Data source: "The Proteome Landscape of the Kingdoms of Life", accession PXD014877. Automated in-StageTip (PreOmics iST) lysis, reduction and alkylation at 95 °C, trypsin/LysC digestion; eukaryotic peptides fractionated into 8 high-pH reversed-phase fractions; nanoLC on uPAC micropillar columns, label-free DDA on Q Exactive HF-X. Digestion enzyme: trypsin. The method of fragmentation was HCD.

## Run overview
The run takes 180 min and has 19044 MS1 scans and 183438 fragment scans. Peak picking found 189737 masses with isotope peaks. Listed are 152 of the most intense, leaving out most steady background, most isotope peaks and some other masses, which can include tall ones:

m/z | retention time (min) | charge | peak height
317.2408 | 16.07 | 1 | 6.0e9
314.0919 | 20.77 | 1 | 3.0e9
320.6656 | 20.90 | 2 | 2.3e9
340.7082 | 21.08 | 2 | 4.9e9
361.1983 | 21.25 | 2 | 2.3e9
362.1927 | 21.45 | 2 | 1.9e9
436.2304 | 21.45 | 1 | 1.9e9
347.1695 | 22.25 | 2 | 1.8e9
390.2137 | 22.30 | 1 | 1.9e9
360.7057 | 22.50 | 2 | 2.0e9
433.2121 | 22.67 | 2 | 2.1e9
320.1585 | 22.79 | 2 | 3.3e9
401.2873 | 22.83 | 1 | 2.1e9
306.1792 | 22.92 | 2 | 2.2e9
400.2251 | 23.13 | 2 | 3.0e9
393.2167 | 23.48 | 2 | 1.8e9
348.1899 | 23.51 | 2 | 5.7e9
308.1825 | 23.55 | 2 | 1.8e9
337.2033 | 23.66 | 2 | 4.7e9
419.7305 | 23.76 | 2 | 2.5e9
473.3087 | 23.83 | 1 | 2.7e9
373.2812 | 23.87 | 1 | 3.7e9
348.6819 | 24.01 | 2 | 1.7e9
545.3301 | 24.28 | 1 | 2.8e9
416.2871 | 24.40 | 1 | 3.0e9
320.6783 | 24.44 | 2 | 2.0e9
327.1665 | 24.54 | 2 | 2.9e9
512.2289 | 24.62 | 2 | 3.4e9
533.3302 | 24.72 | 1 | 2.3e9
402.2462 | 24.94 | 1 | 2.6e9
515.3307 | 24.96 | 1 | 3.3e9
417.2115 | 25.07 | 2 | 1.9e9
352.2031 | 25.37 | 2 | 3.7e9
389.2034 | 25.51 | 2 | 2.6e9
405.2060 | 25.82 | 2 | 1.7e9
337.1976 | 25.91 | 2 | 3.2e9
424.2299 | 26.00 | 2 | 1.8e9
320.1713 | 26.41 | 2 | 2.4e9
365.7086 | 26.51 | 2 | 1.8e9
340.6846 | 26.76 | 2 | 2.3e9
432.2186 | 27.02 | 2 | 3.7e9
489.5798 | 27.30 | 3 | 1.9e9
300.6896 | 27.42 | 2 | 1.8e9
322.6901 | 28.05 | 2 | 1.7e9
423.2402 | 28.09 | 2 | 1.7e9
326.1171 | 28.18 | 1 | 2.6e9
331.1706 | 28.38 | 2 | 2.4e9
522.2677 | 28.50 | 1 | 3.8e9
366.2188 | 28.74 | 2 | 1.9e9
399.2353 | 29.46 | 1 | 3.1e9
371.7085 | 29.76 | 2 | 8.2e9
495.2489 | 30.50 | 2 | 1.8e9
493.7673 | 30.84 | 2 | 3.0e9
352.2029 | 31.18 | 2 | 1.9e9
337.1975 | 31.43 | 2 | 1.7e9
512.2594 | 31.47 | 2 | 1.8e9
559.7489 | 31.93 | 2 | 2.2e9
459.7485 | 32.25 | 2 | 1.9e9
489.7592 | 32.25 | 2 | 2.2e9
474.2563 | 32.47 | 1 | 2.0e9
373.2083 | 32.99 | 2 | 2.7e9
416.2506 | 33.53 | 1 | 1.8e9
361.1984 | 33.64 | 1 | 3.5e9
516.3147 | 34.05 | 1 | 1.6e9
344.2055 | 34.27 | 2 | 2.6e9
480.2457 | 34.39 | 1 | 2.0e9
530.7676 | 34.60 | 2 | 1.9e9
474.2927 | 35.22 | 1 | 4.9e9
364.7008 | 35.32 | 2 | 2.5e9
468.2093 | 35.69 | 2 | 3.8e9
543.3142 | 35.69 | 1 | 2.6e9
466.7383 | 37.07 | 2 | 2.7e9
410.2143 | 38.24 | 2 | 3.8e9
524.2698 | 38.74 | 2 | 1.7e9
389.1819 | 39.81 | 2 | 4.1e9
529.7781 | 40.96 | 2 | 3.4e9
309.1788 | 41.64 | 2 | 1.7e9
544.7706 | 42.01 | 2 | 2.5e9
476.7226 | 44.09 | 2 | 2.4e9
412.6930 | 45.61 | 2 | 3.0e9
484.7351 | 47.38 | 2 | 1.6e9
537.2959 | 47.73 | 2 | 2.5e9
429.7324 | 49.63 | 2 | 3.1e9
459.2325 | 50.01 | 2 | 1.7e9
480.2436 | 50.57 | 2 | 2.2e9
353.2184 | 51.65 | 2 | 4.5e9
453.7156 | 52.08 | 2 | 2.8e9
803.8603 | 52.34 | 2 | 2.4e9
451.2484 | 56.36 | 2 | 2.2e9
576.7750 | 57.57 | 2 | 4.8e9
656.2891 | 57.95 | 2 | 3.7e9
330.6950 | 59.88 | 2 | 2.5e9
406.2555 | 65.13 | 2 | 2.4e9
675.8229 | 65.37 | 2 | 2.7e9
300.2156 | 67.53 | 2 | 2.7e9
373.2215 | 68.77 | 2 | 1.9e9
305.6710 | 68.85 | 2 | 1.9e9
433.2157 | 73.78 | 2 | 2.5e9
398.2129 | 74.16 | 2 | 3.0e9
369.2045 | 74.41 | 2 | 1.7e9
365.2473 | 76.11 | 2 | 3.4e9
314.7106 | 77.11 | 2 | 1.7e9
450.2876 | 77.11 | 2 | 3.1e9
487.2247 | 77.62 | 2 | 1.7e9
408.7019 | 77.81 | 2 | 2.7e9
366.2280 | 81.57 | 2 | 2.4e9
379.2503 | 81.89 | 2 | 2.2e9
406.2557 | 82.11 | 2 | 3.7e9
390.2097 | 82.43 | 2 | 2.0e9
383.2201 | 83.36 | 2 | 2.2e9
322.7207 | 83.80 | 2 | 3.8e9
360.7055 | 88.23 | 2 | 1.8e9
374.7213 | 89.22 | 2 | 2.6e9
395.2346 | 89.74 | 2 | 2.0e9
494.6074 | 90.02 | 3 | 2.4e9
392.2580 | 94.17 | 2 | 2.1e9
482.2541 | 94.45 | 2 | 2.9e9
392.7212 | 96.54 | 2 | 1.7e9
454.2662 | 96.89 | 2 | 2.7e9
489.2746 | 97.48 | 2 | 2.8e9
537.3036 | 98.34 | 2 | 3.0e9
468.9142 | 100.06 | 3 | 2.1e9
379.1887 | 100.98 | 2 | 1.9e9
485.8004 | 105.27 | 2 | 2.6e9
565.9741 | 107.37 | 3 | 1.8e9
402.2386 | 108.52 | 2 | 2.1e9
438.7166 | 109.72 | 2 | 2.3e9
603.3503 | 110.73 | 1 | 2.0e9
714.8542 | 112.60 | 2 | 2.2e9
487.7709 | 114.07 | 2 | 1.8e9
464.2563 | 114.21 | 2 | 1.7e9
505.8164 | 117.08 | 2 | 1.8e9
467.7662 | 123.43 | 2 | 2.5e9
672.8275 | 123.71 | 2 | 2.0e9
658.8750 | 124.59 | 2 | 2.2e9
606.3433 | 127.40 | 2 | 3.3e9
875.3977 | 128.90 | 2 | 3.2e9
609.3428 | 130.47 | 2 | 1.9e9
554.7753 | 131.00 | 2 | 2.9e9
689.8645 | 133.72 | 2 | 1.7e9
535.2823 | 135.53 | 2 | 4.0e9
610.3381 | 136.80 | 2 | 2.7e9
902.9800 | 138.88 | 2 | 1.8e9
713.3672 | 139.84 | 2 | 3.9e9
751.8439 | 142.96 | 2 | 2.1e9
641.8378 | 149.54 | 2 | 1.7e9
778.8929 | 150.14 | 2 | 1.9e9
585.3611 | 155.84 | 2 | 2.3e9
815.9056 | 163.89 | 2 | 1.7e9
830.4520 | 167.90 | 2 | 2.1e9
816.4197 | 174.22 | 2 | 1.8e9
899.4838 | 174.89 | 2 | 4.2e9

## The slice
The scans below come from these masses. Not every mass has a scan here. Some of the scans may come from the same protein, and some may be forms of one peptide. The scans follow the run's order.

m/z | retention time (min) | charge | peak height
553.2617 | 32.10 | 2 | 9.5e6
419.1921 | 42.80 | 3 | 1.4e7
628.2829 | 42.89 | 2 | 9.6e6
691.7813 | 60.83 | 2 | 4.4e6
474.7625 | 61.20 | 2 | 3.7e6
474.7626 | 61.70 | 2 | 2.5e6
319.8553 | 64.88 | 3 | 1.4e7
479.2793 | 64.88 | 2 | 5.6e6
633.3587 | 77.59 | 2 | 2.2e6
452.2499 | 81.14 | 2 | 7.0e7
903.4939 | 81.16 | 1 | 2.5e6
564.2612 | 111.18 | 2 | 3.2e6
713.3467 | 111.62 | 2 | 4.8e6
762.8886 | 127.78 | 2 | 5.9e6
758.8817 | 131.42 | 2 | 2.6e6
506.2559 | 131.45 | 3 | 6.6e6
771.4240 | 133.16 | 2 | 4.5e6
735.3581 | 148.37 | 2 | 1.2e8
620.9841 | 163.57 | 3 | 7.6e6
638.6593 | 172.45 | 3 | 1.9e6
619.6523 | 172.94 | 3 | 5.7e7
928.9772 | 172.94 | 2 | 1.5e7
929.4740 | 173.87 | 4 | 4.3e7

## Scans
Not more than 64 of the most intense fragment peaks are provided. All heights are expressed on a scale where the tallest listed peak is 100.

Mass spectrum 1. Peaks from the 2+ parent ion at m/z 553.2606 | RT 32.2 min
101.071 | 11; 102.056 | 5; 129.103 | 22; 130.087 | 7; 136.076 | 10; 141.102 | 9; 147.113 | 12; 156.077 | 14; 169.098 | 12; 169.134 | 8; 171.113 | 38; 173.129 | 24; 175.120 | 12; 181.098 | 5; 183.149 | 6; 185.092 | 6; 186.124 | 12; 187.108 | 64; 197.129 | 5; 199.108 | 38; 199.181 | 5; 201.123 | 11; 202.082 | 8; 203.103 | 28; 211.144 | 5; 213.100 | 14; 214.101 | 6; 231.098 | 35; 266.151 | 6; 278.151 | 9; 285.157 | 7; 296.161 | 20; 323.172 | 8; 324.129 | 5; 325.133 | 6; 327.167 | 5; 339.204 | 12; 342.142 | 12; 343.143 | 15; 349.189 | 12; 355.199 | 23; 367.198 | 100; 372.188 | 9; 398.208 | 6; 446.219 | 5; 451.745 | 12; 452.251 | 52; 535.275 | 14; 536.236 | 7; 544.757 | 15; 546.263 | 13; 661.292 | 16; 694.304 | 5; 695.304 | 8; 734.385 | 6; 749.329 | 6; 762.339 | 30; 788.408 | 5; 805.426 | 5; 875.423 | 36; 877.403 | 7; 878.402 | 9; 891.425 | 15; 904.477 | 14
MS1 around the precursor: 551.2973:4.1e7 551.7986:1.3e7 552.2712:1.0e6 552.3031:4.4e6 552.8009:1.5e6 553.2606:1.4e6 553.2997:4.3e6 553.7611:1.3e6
Assigned peaks: 102.056 = imm. E, 175.120 = y1, 203.103 = a2, 231.098 = b2, 546.263 = y5, 661.292 = y6, 762.339 = y7, 875.423 = y8
Hits:
1. TELTDANGER - 0.99
Protein: Disco interacting C (DIP2C, A0A1D5P2G8)

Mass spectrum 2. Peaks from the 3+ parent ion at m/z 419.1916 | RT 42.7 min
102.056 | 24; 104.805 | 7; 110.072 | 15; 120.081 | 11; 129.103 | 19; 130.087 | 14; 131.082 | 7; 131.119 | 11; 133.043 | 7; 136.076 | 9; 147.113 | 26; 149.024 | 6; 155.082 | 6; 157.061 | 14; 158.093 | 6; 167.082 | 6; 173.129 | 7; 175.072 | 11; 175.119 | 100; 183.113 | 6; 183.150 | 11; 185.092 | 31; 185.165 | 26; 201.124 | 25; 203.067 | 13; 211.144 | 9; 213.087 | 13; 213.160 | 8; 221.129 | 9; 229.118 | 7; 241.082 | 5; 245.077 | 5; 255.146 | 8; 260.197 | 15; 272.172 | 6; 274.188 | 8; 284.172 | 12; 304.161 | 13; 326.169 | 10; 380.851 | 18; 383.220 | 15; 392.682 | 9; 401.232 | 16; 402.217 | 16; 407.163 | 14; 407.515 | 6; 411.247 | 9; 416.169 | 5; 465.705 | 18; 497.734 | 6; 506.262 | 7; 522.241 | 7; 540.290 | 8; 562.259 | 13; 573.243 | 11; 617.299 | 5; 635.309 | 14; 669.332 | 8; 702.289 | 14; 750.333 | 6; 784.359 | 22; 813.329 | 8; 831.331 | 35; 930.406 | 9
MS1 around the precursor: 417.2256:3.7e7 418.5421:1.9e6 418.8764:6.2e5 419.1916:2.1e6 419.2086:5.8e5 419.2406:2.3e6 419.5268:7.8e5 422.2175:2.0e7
Assigned peaks: 102.056 = imm. E, 110.072 = imm. H, 129.103 = y1-18, 130.087 = y1-17, 133.043 = imm. C(cam), 147.113 = y1, 185.092 = a2, 213.087 = b2, 284.172 = y2, 326.169 = b3, 380.851 = y9^3, 407.163 = y6-18^2, 416.169 = y6^2, 465.705 = y7^2, 522.241 = y8^2, 562.259 = y9-17^2, 573.243 = y4, 702.289 = y5, 831.331 = y6, 930.406 = y7
Hits:
1. DPLVEEC[Carbamidomethyl]EHK - 0.99
Protein: Transcription factor 25 (TCF25, A0A8V0Y0J9)
Likely co-fragmented peptide: LQEVDEEHVR (3+, m/z 418.54): 175.119 = y1, 274.188 = y2, 411.247 = y3, 540.290 = y4, 669.332 = y5, 784.359 = y6

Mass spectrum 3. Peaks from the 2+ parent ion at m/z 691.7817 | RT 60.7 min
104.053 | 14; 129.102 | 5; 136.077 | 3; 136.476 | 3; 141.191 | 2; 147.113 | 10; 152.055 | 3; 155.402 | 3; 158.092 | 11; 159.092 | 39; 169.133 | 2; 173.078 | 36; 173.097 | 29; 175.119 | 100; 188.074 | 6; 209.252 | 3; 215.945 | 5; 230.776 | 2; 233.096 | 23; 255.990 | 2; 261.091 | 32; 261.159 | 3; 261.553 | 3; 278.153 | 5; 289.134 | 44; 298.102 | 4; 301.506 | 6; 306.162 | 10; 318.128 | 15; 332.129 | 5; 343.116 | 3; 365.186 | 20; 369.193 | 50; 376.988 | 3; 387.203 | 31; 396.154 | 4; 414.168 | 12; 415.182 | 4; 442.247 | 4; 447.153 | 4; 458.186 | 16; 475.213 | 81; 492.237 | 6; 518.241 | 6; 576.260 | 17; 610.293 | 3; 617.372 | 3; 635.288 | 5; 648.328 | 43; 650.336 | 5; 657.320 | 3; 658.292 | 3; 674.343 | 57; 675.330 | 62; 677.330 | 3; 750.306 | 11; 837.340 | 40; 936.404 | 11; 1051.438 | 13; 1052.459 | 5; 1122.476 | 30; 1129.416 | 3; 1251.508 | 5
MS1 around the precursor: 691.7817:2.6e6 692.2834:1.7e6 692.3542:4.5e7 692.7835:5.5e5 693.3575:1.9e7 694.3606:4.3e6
Assigned peaks: 104.053 = imm. M, 158.092 = y1-17, 175.119 = y1, 233.096 = a2, 261.091 = b2, 332.129 = b3, 415.182 = internal-EADV, 447.153 = b4, 635.288 = y5, 750.306 = y6, 837.340 = y7, 936.404 = y8, 1051.438 = y9, 1122.476 = y10, 1251.508 = y11
Hits:
1. MEADVSDEEMAR - 0.99
Protein: M-phase phosphoprotein 6 (MPHOSPH6, A0A8V0XXU2)

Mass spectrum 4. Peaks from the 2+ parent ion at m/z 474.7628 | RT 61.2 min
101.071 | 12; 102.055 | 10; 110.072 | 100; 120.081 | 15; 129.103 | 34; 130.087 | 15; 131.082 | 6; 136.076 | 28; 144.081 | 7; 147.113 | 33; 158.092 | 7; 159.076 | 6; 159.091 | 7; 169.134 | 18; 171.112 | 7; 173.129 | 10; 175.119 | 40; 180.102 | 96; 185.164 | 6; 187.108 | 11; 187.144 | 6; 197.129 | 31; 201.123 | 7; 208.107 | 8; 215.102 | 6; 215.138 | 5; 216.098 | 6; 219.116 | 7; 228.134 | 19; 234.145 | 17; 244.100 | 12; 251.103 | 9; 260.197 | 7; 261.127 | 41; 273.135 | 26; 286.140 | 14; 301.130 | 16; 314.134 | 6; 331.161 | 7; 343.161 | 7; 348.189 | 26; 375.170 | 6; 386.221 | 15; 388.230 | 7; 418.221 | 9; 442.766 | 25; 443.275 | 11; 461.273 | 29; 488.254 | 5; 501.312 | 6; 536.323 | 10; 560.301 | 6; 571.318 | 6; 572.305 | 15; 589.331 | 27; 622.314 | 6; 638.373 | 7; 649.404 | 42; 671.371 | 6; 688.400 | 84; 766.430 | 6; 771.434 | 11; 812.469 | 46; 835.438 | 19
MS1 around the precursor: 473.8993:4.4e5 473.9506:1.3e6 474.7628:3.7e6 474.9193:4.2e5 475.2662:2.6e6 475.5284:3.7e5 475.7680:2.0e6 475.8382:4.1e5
Assigned peaks: 101.071 = imm. Q, 129.103 = y1-18, 130.087 = y1-17, 147.113 = y1, 197.129 = b2-64, 234.145 = y2, 261.127 = b2, 331.161 = y3-17, 348.189 = y3, 375.170 = internal-M[Oxidation]VQ, 386.221 = y7-64^2, 418.221 = y7^2, 442.766 = precursor-64^2, 461.273 = y4, 488.254 = b4, 571.318 = y5-18, 572.305 = y5-17, 589.331 = y5, 671.371 = y6-17, 688.400 = y6, 771.434 = y7-64, 835.438 = y7
Hits:
1. LM[Oxidation]VQINSK - 0.99
Protein: M-phase phosphoprotein 6 (MPHOSPH6, A0A8V0XXU2)
Likely co-fragmented peptide: ASQQEIQHIVNR (3+, m/z 474.92): 159.076 = b2, 175.119 = y1, 388.230 = y3, 501.312 = y4, 638.373 = y5, 766.430 = y6

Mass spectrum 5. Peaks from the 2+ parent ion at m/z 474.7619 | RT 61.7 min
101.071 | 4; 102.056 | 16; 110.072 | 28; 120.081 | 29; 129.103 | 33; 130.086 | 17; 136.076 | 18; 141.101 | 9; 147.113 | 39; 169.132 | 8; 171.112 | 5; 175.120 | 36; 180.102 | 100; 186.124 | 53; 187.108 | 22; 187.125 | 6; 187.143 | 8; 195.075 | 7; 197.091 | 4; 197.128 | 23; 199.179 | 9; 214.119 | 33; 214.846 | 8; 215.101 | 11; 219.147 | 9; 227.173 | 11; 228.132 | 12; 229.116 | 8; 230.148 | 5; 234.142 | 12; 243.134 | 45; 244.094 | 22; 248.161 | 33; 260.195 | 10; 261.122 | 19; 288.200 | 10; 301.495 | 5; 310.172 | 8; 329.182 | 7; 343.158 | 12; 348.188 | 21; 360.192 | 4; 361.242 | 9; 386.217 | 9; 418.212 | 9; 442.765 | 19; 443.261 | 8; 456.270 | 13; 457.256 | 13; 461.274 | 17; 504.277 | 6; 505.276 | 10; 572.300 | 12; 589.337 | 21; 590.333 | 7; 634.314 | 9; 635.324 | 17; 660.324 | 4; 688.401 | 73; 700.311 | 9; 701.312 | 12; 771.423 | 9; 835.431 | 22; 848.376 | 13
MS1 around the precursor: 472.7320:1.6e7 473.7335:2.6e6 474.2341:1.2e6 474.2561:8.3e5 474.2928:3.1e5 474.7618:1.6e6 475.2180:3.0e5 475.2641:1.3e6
Same precursor as scan 4. Shared peaks include that scan's b2, y1, y2, y3, y4, y5, y6 and y7.
Assigned peaks: 101.071 = imm. Q, 129.103 = y1-18, 130.086 = y1-17, 147.113 = y1, 197.128 = b2-64, 234.142 = y2, 261.122 = b2, 348.188 = y3, 360.192 = b3, 442.765 = precursor-64^2, 443.261 = y4-18, 461.274 = y4, 572.300 = y5-17, 589.337 = y5, 688.401 = y6, 835.431 = y7
Hits:
1. LM[Oxidation]VQINSK - 0.99
Protein: M-phase phosphoprotein 6 (MPHOSPH6, A0A8V0XXU2)

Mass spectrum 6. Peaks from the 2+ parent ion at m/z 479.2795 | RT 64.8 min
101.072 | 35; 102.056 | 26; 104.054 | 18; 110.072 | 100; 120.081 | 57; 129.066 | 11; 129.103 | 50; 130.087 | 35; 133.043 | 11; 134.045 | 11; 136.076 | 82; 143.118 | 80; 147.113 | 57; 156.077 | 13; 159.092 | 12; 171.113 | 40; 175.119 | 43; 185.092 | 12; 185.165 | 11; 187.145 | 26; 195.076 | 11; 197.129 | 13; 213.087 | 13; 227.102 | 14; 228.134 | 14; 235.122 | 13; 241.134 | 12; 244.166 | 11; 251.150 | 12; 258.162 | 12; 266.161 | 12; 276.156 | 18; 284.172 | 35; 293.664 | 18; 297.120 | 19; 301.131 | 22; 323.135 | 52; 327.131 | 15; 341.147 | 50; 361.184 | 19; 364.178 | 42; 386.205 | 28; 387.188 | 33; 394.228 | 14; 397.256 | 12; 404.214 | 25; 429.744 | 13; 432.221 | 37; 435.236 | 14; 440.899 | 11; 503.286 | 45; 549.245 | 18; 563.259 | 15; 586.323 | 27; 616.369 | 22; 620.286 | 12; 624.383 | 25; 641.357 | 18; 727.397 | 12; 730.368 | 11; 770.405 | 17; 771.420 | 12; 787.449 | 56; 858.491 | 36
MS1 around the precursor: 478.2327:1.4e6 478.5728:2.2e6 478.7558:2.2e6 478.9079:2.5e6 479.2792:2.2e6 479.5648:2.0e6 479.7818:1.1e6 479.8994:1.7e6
Assigned peaks: 110.072 = imm. H, 129.103 = y1-18, 130.087 = y1-17, 136.076 = imm. Y, 143.118 = a2, 147.113 = y1, 171.113 = b2, 266.161 = y2-18, 284.172 = y2, 394.228 = y6^2, 397.256 = y3, 429.744 = y7^2, 624.383 = y5, 787.449 = y6, 858.491 = y7
Hits:
1. VAYNILHK - 0.98
Protein: Disco interacting C (DIP2C, A0A1D5P2G8)

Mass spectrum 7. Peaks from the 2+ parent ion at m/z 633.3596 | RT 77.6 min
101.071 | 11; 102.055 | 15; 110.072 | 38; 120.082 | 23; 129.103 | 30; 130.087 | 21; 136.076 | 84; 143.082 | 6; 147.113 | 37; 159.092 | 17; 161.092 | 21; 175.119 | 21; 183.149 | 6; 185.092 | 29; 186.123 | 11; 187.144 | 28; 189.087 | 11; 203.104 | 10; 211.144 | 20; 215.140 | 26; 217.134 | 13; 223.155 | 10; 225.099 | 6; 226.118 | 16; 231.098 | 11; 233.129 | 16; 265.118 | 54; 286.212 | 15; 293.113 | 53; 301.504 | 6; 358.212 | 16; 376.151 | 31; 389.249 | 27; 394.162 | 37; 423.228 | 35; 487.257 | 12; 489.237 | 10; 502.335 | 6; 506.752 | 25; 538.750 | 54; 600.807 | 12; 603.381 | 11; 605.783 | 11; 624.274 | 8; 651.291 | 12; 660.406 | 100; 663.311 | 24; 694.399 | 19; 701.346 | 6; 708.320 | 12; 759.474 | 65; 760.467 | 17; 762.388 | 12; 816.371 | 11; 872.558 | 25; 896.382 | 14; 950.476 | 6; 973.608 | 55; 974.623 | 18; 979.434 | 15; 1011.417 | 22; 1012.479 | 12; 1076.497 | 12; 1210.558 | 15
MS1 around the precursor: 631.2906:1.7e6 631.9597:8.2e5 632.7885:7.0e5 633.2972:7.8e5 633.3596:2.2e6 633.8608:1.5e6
Assigned peaks: 102.055 = imm. E, 129.103 = y1-18, 130.087 = y1-17, 136.076 = imm. Y, 147.113 = y1, 187.144 = internal-TL-28, 203.104 = internal-ET-28, 215.140 = internal-TL, 231.098 = internal-ET, 265.118 = a2, 293.113 = b2, 376.151 = b3-18, 389.249 = y3, 394.162 = b3, 489.237 = b4-18, 502.335 = y4, 603.381 = y5, 660.406 = y6, 759.474 = y7, 872.558 = y8, 973.608 = y9
Hits:
1. YETLVGTIGK[Carbamidomethyl]K - 0.75
Protein: M-phase phosphoprotein 6 (MPHOSPH6, A0A8V0XXU2), if the peptide is right

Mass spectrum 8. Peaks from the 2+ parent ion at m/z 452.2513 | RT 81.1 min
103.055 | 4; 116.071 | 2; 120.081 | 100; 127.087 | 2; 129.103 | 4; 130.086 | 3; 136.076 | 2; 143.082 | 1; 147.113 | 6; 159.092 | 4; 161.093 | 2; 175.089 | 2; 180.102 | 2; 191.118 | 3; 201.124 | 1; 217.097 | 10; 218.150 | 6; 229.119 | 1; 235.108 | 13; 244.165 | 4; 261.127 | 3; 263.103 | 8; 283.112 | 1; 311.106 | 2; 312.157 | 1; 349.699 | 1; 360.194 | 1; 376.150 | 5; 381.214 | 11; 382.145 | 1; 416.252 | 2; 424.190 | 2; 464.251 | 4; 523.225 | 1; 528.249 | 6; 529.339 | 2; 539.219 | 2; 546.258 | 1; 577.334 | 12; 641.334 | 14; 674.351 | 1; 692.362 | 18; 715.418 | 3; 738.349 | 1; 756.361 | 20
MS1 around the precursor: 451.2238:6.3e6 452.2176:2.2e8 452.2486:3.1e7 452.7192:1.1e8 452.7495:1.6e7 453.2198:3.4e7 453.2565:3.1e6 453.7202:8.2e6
Assigned peaks: 129.103 = y1-18, 130.086 = y1-17, 147.113 = y1, 159.092 = imm. W, 161.093 = a2, 244.165 = y2, 349.699 = y6-17^2, 416.252 = y4, 529.339 = y5, 715.418 = y6
Hits:
1. STWLTAPK - 0.90
Protein: Transcription factor 25 (TCF25, A0A8V0Y0J9)

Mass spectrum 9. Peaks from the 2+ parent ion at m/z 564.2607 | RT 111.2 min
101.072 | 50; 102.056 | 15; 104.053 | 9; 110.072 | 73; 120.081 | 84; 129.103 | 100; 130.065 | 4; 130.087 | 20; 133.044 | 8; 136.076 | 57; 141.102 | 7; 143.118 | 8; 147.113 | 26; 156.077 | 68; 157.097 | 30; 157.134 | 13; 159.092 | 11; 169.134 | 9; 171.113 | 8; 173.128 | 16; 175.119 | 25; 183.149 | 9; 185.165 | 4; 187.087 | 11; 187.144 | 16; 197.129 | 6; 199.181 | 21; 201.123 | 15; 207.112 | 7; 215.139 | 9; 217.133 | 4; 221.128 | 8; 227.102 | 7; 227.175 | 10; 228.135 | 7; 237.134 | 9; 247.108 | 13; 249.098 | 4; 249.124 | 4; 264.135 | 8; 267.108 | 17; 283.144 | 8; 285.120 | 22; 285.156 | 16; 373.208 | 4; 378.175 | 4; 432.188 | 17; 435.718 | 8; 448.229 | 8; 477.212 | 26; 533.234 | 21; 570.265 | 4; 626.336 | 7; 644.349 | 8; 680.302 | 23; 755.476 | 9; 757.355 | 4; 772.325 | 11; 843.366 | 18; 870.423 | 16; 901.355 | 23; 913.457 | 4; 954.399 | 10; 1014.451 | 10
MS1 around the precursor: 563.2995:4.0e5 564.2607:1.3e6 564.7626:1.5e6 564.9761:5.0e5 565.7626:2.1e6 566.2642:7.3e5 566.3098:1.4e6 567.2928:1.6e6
Assigned peaks: 101.072 = imm. Q, 102.056 = imm. E, 110.072 = imm. H, 120.081 = imm. F, 129.103 = a2, 136.076 = imm. Y, 156.077 = y1, 157.097 = b2, 221.128 = internal-FT-28, 228.135 = internal-VQ, 249.124 = internal-FT, 267.108 = y2-18, 285.120 = y2, 285.156 = b3, 432.188 = y3, 477.212 = y7-18^2, 533.234 = y4, 680.302 = y5, 843.366 = y6, 954.399 = y7-17
Hits:
1. GVQYFTFEH - 0.99
Protein: Transcription factor 25 (TCF25, A0A8V0Y0J9)

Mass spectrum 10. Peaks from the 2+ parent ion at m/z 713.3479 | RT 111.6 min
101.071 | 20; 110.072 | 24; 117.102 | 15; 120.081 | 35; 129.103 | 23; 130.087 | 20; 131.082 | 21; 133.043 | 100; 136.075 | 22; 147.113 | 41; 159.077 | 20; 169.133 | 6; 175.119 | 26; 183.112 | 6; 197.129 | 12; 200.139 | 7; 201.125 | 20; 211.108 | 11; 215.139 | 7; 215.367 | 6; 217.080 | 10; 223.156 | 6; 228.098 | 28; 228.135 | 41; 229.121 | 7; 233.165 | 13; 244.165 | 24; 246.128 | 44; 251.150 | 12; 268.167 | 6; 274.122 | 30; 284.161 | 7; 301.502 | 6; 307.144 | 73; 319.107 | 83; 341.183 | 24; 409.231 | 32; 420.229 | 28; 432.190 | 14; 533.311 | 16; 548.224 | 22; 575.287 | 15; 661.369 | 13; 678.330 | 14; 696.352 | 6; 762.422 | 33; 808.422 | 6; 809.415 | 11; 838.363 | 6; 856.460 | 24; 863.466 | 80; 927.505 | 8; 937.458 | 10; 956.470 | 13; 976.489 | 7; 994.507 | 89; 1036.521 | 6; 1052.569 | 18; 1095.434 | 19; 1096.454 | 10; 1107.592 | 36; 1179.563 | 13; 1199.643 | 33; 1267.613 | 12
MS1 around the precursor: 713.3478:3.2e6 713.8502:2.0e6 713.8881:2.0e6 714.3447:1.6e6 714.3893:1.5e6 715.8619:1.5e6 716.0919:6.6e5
Assigned peaks: 101.071 = imm. Q, 129.103 = y1-18, 130.087 = y1-17, 131.082 = a2, 133.043 = imm. C(cam), 147.113 = y1, 159.077 = b2, 246.128 = internal-C[Carbamidomethyl]L-28, 274.122 = internal-C[Carbamidomethyl]L, 307.144 = y2, 319.107 = b3, 420.229 = y3, 432.190 = b4, 533.311 = y4, 661.369 = y5, 762.422 = y6, 863.466 = y7, 976.489 = y8-18, 994.507 = y8, 1107.592 = y9, 1267.613 = y10
Hits:
1. SAC[Carbamidomethyl]LMTTQLIC[Carbamidomethyl]K - 0.99
Protein: Disco interacting C (DIP2C, A0A1D5P2G8)

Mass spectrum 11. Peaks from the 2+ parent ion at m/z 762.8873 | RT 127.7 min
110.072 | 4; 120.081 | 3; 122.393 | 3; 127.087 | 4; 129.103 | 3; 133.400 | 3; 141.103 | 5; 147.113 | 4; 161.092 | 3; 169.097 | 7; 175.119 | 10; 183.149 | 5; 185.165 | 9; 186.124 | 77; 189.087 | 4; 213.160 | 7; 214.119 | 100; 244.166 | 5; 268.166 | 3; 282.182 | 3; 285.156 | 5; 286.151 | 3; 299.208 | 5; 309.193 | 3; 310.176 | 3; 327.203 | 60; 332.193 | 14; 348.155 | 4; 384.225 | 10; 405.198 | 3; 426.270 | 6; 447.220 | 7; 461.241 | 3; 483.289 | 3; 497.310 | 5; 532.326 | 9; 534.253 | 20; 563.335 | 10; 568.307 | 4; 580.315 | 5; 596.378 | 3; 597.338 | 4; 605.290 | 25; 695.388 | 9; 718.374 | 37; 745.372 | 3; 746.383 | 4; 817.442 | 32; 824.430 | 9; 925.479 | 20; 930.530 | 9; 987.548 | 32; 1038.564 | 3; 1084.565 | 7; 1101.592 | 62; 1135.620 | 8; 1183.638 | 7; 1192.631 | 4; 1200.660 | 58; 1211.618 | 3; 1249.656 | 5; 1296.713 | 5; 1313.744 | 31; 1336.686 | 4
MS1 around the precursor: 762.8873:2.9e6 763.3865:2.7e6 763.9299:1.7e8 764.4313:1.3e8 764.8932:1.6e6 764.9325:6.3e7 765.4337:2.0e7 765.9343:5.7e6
Assigned peaks: 120.081 = imm. F, 161.092 = a2, 175.119 = y1, 189.087 = b2, 532.326 = y4, 568.307 = y9^2, 695.388 = y5, 824.430 = y6, 925.479 = y7, 1038.564 = y8, 1135.620 = y9, 1192.631 = y10, 1249.656 = y11, 1336.686 = y12
Hits:
1. TSSGGPITEYPFIR - 0.90
Protein: Disco interacting C (DIP2C, A0A1D5P2G8)

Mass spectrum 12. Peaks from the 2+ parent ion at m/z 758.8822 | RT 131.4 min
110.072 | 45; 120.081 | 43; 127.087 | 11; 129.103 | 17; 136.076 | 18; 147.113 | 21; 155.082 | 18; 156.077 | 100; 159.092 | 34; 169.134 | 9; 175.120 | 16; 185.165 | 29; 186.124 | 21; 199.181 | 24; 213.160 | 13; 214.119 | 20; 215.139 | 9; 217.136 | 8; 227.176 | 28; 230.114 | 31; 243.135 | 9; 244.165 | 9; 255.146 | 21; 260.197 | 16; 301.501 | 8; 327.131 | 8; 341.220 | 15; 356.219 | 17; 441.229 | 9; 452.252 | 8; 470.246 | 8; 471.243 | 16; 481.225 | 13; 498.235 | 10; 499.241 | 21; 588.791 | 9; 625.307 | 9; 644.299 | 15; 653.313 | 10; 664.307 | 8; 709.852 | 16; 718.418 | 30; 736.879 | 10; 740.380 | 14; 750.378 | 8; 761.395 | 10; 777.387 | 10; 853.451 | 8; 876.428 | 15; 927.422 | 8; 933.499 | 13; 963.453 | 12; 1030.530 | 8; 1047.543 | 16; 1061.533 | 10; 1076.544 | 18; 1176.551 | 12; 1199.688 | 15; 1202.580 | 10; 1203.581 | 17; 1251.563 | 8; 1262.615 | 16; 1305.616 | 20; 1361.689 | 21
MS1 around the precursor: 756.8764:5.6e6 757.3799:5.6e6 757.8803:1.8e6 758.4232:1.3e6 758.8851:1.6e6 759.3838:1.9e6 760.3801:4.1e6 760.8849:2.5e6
Assigned peaks: 110.072 = imm. H, 127.087 = a2, 155.082 = b2, 156.077 = y1, 159.092 = imm. W, 255.146 = y2, 441.229 = y3, 625.307 = y11^2, 664.307 = b7, 740.380 = y6, 750.378 = precursor-17^2, 777.387 = b8, 853.451 = y7, 963.453 = b10, 1076.544 = b11, 1262.615 = b12, 1361.689 = b13
Hits:
1. GPLGDSHLGEIWVH - 0.98
Protein: Disco interacting C (DIP2C, A0A1D5P2G8)

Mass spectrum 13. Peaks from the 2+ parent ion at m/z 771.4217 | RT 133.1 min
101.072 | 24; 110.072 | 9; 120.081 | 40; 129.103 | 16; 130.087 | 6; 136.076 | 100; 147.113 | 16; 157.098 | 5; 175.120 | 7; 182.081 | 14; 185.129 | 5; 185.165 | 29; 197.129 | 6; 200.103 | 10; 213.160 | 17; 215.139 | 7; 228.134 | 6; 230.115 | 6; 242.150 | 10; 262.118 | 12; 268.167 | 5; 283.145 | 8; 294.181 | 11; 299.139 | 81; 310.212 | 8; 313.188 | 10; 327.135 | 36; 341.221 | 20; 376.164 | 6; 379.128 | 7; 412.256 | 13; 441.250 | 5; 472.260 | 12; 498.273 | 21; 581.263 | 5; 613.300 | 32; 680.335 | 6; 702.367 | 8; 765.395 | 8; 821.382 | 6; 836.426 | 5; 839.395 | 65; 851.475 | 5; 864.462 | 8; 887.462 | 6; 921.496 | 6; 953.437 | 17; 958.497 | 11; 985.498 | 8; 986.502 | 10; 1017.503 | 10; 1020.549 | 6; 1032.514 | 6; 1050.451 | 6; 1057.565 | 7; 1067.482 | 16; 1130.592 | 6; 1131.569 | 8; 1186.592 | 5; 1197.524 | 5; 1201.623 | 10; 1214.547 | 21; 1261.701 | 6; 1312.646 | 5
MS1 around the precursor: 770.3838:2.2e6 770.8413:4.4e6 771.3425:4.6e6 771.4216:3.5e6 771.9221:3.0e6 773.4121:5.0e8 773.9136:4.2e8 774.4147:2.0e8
Assigned peaks: 101.072 = imm. Q, 110.072 = imm. H, 136.076 = imm. Y, 182.081 = y1, 185.165 = a2, 213.160 = b2, 313.188 = internal-LQA, 341.221 = b3, 412.256 = b4, 702.367 = y6, 1017.503 = y9, 1130.592 = y10, 1201.623 = y11, 1261.701 = b12, 1312.646 = y12-17
Hits:
1. VLQAIDSIHQVGVY - 0.99
Protein: Disco interacting C (DIP2C, A0A1D5P2G8) (or a close relative)

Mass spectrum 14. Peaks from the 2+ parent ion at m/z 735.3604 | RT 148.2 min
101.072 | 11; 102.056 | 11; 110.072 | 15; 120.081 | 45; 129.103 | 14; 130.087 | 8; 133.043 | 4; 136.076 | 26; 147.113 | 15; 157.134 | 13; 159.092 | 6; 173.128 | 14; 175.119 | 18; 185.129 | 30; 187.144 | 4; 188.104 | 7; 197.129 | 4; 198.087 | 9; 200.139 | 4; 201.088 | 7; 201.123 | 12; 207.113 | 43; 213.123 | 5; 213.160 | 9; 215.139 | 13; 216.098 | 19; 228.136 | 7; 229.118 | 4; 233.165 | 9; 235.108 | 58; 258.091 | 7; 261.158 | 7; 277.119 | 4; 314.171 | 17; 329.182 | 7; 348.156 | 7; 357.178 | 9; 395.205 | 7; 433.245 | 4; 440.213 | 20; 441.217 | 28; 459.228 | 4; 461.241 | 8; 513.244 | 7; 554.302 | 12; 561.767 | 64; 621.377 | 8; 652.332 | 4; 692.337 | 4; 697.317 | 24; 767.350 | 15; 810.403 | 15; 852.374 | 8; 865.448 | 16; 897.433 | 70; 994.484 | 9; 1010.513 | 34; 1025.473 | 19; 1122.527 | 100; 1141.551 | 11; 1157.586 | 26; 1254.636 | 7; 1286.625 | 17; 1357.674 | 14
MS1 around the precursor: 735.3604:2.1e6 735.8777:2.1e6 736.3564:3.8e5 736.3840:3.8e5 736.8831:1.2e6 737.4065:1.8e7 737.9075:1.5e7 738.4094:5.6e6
Assigned peaks: 102.056 = imm. E, 120.081 = imm. F, 133.043 = imm. C(cam), 136.076 = imm. Y, 175.119 = y1, 207.113 = a2, 235.108 = b2, 395.205 = y3, 513.244 = y8^2, 561.767 = y9^2, 621.377 = y5, 865.448 = y7, 1025.473 = y8, 1122.527 = y9
Hits:
1. SFIPC[Carbamidomethyl]EDLLYGR - 0.99
Protein: M-phase phosphoprotein 6 (MPHOSPH6, A0A8V0XXU2)

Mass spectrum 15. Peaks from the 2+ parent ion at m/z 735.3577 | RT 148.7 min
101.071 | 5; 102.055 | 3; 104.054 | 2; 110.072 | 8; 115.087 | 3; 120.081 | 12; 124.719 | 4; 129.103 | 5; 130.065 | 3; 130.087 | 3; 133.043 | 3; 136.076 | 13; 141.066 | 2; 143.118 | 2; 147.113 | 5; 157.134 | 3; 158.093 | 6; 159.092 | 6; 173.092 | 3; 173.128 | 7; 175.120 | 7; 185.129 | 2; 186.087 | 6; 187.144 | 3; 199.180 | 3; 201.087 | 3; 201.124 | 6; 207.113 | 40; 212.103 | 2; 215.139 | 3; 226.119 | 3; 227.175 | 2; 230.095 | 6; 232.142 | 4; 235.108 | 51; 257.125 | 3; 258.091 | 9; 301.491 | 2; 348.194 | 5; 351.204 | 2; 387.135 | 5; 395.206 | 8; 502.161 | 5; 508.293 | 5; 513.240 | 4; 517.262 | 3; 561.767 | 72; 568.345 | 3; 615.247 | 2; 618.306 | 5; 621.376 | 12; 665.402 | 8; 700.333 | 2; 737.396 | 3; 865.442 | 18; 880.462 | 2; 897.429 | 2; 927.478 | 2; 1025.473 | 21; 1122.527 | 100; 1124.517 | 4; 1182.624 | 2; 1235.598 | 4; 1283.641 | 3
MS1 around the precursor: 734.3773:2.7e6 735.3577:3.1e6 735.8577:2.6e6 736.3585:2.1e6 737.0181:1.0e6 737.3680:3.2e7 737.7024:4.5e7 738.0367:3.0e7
The same precursor as scan 14. The peaks in common include scan 14's y1, y3, y5, y7, y8, y8^2, y9 and y9^2.
Assigned peaks: 102.055 = imm. E, 120.081 = imm. F, 133.043 = imm. C(cam), 136.076 = imm. Y, 158.093 = y1-17, 175.120 = y1, 199.180 = internal-LL-28, 207.113 = a2, 227.175 = internal-LL, 230.095 = internal-PC[Carbamidomethyl]-28, 232.142 = y2, 235.108 = b2, 258.091 = internal-PC[Carbamidomethyl], 348.194 = b3, 387.135 = internal-PC[Carbamidomethyl]E, 395.206 = y3, 502.161 = internal-PC[Carbamidomethyl]ED, 508.293 = y4, 513.240 = y8^2, 561.767 = y9^2, 615.247 = internal-PC[Carbamidomethyl]EDL, 618.306 = y10^2, 621.376 = y5, 865.442 = y7, 1025.473 = y8, 1122.527 = y9, 1235.598 = y10
Hits:
1. SFIPC[Carbamidomethyl]EDLLYGR - 0.99
Protein: M-phase phosphoprotein 6 (MPHOSPH6, A0A8V0XXU2)

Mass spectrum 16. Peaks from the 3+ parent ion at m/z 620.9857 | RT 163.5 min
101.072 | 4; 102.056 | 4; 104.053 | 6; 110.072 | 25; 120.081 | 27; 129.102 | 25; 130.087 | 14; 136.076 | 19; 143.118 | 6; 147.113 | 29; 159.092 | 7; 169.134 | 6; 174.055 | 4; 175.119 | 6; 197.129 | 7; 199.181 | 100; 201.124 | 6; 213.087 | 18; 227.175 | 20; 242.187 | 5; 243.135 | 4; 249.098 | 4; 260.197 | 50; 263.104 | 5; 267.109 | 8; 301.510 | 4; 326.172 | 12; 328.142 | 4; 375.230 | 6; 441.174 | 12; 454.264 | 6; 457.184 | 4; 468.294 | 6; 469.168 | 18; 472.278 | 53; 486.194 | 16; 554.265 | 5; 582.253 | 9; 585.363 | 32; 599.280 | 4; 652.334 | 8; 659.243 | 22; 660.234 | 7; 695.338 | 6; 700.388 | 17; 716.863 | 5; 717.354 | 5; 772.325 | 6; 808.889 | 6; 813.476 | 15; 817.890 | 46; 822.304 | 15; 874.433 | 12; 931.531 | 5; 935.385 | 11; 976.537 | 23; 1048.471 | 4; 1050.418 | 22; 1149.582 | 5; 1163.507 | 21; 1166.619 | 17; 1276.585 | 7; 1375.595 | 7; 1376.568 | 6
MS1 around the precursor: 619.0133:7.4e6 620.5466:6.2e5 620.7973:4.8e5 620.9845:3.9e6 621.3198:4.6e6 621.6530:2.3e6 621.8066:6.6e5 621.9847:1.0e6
Assigned peaks: 102.056 = imm. E, 110.072 = imm. H, 129.102 = y1-18, 130.087 = y1-17, 136.076 = imm. Y, 147.113 = y1, 159.092 = imm. W, 199.181 = a2, 201.124 = internal-IS, 213.087 = internal-PD, 227.175 = b2, 242.187 = y2-18, 249.098 = internal-EH-18, 260.197 = y2, 267.109 = internal-EH, 326.172 = internal-DLP, 328.142 = internal-HW[Trp->Kynurenin], 375.230 = y3, 454.264 = y4-18, 457.184 = internal-EHW[Trp->Kynurenin], 469.168 = internal-SDEH, 472.278 = y4, 582.253 = internal-W[Trp->Kynurenin]YLD, 585.363 = y5, 652.334 = y10^2, 695.338 = b6, 700.388 = y6, 716.863 = y11^2, 808.889 = y13-18^2, 813.476 = y7, 817.890 = y13^2, 874.433 = y14^2, 976.537 = y8, 1048.471 = b8, 1149.582 = y9-17, 1166.619 = y9, 1276.585 = b10
Hits:
1. IISDEHW[Trp->Kynurenin]YLDLPDLK - 0.90
Protein: M-phase phosphoprotein 6 (MPHOSPH6, A0A8V0XXU2)

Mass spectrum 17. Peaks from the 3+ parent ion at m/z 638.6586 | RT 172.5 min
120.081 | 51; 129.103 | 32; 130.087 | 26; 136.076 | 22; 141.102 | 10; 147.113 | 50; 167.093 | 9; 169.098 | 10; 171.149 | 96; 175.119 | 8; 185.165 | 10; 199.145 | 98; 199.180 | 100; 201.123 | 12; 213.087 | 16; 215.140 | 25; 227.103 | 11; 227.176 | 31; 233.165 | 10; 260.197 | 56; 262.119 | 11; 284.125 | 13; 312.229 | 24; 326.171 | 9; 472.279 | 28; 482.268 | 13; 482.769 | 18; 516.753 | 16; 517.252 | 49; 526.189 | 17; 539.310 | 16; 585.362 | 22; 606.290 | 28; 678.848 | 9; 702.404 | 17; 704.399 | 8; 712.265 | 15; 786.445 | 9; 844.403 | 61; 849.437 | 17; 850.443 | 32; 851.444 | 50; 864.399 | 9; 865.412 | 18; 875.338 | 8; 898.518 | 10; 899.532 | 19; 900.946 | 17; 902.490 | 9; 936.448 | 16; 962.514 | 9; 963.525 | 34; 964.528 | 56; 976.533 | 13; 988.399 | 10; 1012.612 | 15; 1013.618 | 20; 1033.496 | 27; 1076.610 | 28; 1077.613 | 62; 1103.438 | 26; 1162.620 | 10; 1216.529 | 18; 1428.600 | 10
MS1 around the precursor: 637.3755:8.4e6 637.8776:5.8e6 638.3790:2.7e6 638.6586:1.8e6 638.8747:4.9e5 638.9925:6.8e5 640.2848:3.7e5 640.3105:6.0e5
Against scan 16, this peptide measures about 53.02 Da heavier. The peaks in common include that scan's b2, y1, y2, y4, y5 and y8. Moved by the same mass, divided by the ion's charge: that scan's y10^2 to 678.848, y13^2 to 844.403, y14^2 to 900.946.
Assigned peaks: 129.103 = y1-18, 130.087 = y1-17, 136.076 = imm. Y, 147.113 = y1, 199.180 = a2, 227.176 = b2, 260.197 = y2, 326.171 = internal-DLP, 472.279 = y4, 526.189 = internal-SDEH[Carbamidomethyl], 585.362 = y5, 678.848 = y10^2, 844.403 = y13^2, 900.946 = y14^2, 976.533 = y8, 1162.620 = y9
Hits:
1. IISDEH[Carbamidomethyl]WYLDLPDLK - 0.85
Protein: M-phase phosphoprotein 6 (MPHOSPH6, A0A8V0XXU2)

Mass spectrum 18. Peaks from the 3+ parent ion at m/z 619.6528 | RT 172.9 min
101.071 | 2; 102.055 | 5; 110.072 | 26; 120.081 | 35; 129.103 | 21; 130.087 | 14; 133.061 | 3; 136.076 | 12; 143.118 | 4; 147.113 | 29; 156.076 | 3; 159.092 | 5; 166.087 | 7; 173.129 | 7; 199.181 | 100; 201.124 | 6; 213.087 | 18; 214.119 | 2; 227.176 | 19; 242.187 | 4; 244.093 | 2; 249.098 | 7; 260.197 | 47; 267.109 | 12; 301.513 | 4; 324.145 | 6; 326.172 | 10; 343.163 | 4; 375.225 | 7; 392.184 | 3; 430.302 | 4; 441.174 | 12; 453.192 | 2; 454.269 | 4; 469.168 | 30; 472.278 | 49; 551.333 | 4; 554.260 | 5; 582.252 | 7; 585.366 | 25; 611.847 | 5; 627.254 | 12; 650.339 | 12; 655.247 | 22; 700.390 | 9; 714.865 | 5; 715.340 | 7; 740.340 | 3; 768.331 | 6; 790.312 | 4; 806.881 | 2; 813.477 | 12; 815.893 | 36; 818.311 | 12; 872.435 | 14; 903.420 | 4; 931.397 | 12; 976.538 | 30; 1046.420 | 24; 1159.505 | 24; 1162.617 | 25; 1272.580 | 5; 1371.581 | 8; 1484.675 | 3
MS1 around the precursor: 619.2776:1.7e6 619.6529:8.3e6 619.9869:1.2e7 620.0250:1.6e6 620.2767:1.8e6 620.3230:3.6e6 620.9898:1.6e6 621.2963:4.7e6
Relative to scan 17, the neutral mass is about 57.02 Da lighter. Recurring here: that scan's b2, y1, y2, y4, y5, y8 and y9. Moved by the same mass, divided by the ion's charge: scan 17's y10^2 to 650.339, y13^2 to 815.893, y14^2 to 872.435.
Assigned peaks: 102.055 = imm. E, 110.072 = imm. H, 129.103 = y1-18, 130.087 = y1-17, 136.076 = imm. Y, 147.113 = y1, 159.092 = imm. W, 173.129 = internal-IS-28, 199.181 = a2, 201.124 = internal-IS, 213.087 = internal-PD, 227.176 = b2, 242.187 = y2-18, 249.098 = internal-EH-18, 260.197 = y2, 267.109 = internal-EH, 324.145 = internal-HW, 326.172 = internal-DLP, 375.225 = y3, 392.184 = internal-YLD, 453.192 = internal-EHW, 454.269 = y4-18, 469.168 = internal-SDEH, 472.278 = y4, 585.366 = y5, 650.339 = y10^2, 700.390 = y6, 714.865 = y11^2, 806.881 = y13-18^2, 813.477 = y7, 815.893 = y13^2, 872.435 = y14^2, 976.538 = y8, 1162.617 = y9
Hits:
1. IISDEHWYLDLPDLK - 0.99
Protein: M-phase phosphoprotein 6 (MPHOSPH6, A0A8V0XXU2)

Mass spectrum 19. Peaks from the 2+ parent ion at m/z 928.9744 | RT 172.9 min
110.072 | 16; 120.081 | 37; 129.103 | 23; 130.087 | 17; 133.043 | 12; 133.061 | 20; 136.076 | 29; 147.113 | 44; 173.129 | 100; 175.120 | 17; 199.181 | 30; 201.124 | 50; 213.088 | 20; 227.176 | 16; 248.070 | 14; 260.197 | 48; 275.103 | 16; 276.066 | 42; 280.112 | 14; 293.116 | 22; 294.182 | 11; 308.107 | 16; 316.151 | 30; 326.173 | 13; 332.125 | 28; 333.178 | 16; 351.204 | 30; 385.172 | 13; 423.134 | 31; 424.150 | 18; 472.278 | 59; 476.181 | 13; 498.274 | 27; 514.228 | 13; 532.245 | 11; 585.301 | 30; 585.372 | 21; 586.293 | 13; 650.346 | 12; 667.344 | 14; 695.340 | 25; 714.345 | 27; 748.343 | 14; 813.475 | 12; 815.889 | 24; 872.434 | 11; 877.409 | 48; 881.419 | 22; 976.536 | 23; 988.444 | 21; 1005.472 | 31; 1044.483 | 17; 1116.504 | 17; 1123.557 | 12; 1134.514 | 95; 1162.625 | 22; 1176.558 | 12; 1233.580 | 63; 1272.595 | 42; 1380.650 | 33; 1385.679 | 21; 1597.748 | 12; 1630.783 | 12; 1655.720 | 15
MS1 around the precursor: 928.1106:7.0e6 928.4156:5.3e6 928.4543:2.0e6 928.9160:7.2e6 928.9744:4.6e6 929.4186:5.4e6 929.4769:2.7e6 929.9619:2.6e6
Same neutral mass as scan 18, in a different charge state and at about the same time. Recurring here: scan 18's y2, y4, y7, y8, y9, y10^2, y13^2 and y14^2.
Assigned peaks: 110.072 = imm. H, 129.103 = y1-18, 130.087 = y1-17, 136.076 = imm. Y, 147.113 = y1, 199.181 = a2, 227.176 = b2, 260.197 = y2, 326.173 = internal-DLP, 472.278 = y4, 650.346 = y10^2, 667.344 = a6, 695.340 = b6, 813.475 = y7, 815.889 = y13^2, 872.434 = y14^2, 881.419 = b7, 976.536 = y8, 1044.483 = b8, 1162.625 = y9, 1272.595 = b10, 1385.679 = b11, 1597.748 = b13, 1630.783 = y13
Hits:
1. IISDEHWYLDLPDLK - 0.99
Protein: M-phase phosphoprotein 6 (MPHOSPH6, A0A8V0XXU2)
Likely co-fragmented peptide: SIDC[Carbamidomethyl]FVEQYESFGFK (2+, m/z 928.41): 201.124 = b2, 294.182 = y2, 316.151 = b3, 351.204 = y3, 476.181 = b4, 498.274 = y4, 585.301 = y5, 714.345 = y6, 877.409 = y7, 1005.472 = y8, 1134.514 = y9, 1233.580 = y10, 1380.650 = y11, 1655.720 = y13

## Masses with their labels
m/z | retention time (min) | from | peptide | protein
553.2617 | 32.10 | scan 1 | TELTDANGER | DIP2C
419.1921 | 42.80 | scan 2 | DPLVEEC[Carbamidomethyl]EHK | TCF25
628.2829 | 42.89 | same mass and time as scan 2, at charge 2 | DPLVEEC[Carbamidomethyl]EHK | TCF25
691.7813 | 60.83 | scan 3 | MEADVSDEEMAR | MPHOSPH6
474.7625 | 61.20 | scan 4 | LM[Oxidation]VQINSK | MPHOSPH6
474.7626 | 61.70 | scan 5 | LM[Oxidation]VQINSK | MPHOSPH6
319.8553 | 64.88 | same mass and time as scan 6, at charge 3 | VAYNILHK | DIP2C
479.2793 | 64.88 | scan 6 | VAYNILHK | DIP2C
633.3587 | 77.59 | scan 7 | YETLVGTIGK[Carbamidomethyl]K (uncertain) | MPHOSPH6, if the peptide is right
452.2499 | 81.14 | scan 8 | STWLTAPK | TCF25
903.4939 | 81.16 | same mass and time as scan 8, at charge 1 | STWLTAPK | TCF25
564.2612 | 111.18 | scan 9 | GVQYFTFEH | TCF25
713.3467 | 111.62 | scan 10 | SAC[Carbamidomethyl]LMTTQLIC[Carbamidomethyl]K | DIP2C
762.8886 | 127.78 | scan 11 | TSSGGPITEYPFIR | DIP2C
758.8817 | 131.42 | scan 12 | GPLGDSHLGEIWVH | DIP2C
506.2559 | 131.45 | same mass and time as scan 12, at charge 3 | GPLGDSHLGEIWVH | DIP2C
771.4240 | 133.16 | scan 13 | VLQAIDSIHQVGVY | DIP2C (or a close relative)
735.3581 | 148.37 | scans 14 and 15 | SFIPC[Carbamidomethyl]EDLLYGR | MPHOSPH6
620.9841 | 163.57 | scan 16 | IISDEHW[Trp->Kynurenin]YLDLPDLK | MPHOSPH6
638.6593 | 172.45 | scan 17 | IISDEH[Carbamidomethyl]WYLDLPDLK | MPHOSPH6
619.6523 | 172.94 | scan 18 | IISDEHWYLDLPDLK | MPHOSPH6
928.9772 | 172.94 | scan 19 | IISDEHWYLDLPDLK | MPHOSPH6
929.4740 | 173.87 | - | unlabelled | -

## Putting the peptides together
- Scans 1, 6, 10, 11, 12 and 13: 6 peptides of Disco interacting C (DIP2C, A0A1D5P2G8). These scans cover residues 417-424, 816-829, 917-930, 1136-1147, 1419-1432 and 1479-1488 of its 1611 residues. 1 of the peptides could also come from a close relative.
- Scans 2, 8 and 9: 3 peptides of Transcription factor 25 (TCF25, A0A8V0Y0J9). These scans cover residues 211-218, 239-247 and 529-538 of its 661 residues.
- Scans 3, 4, 5, 14, 15, 16, 17, 18 and 19: 4 peptides of M-phase phosphoprotein 6 (MPHOSPH6, A0A8V0XXU2). These scans cover residues 112-126, 137-148, 161-168 and 180-191 of its 238 residues. Scan 7 may belong here too.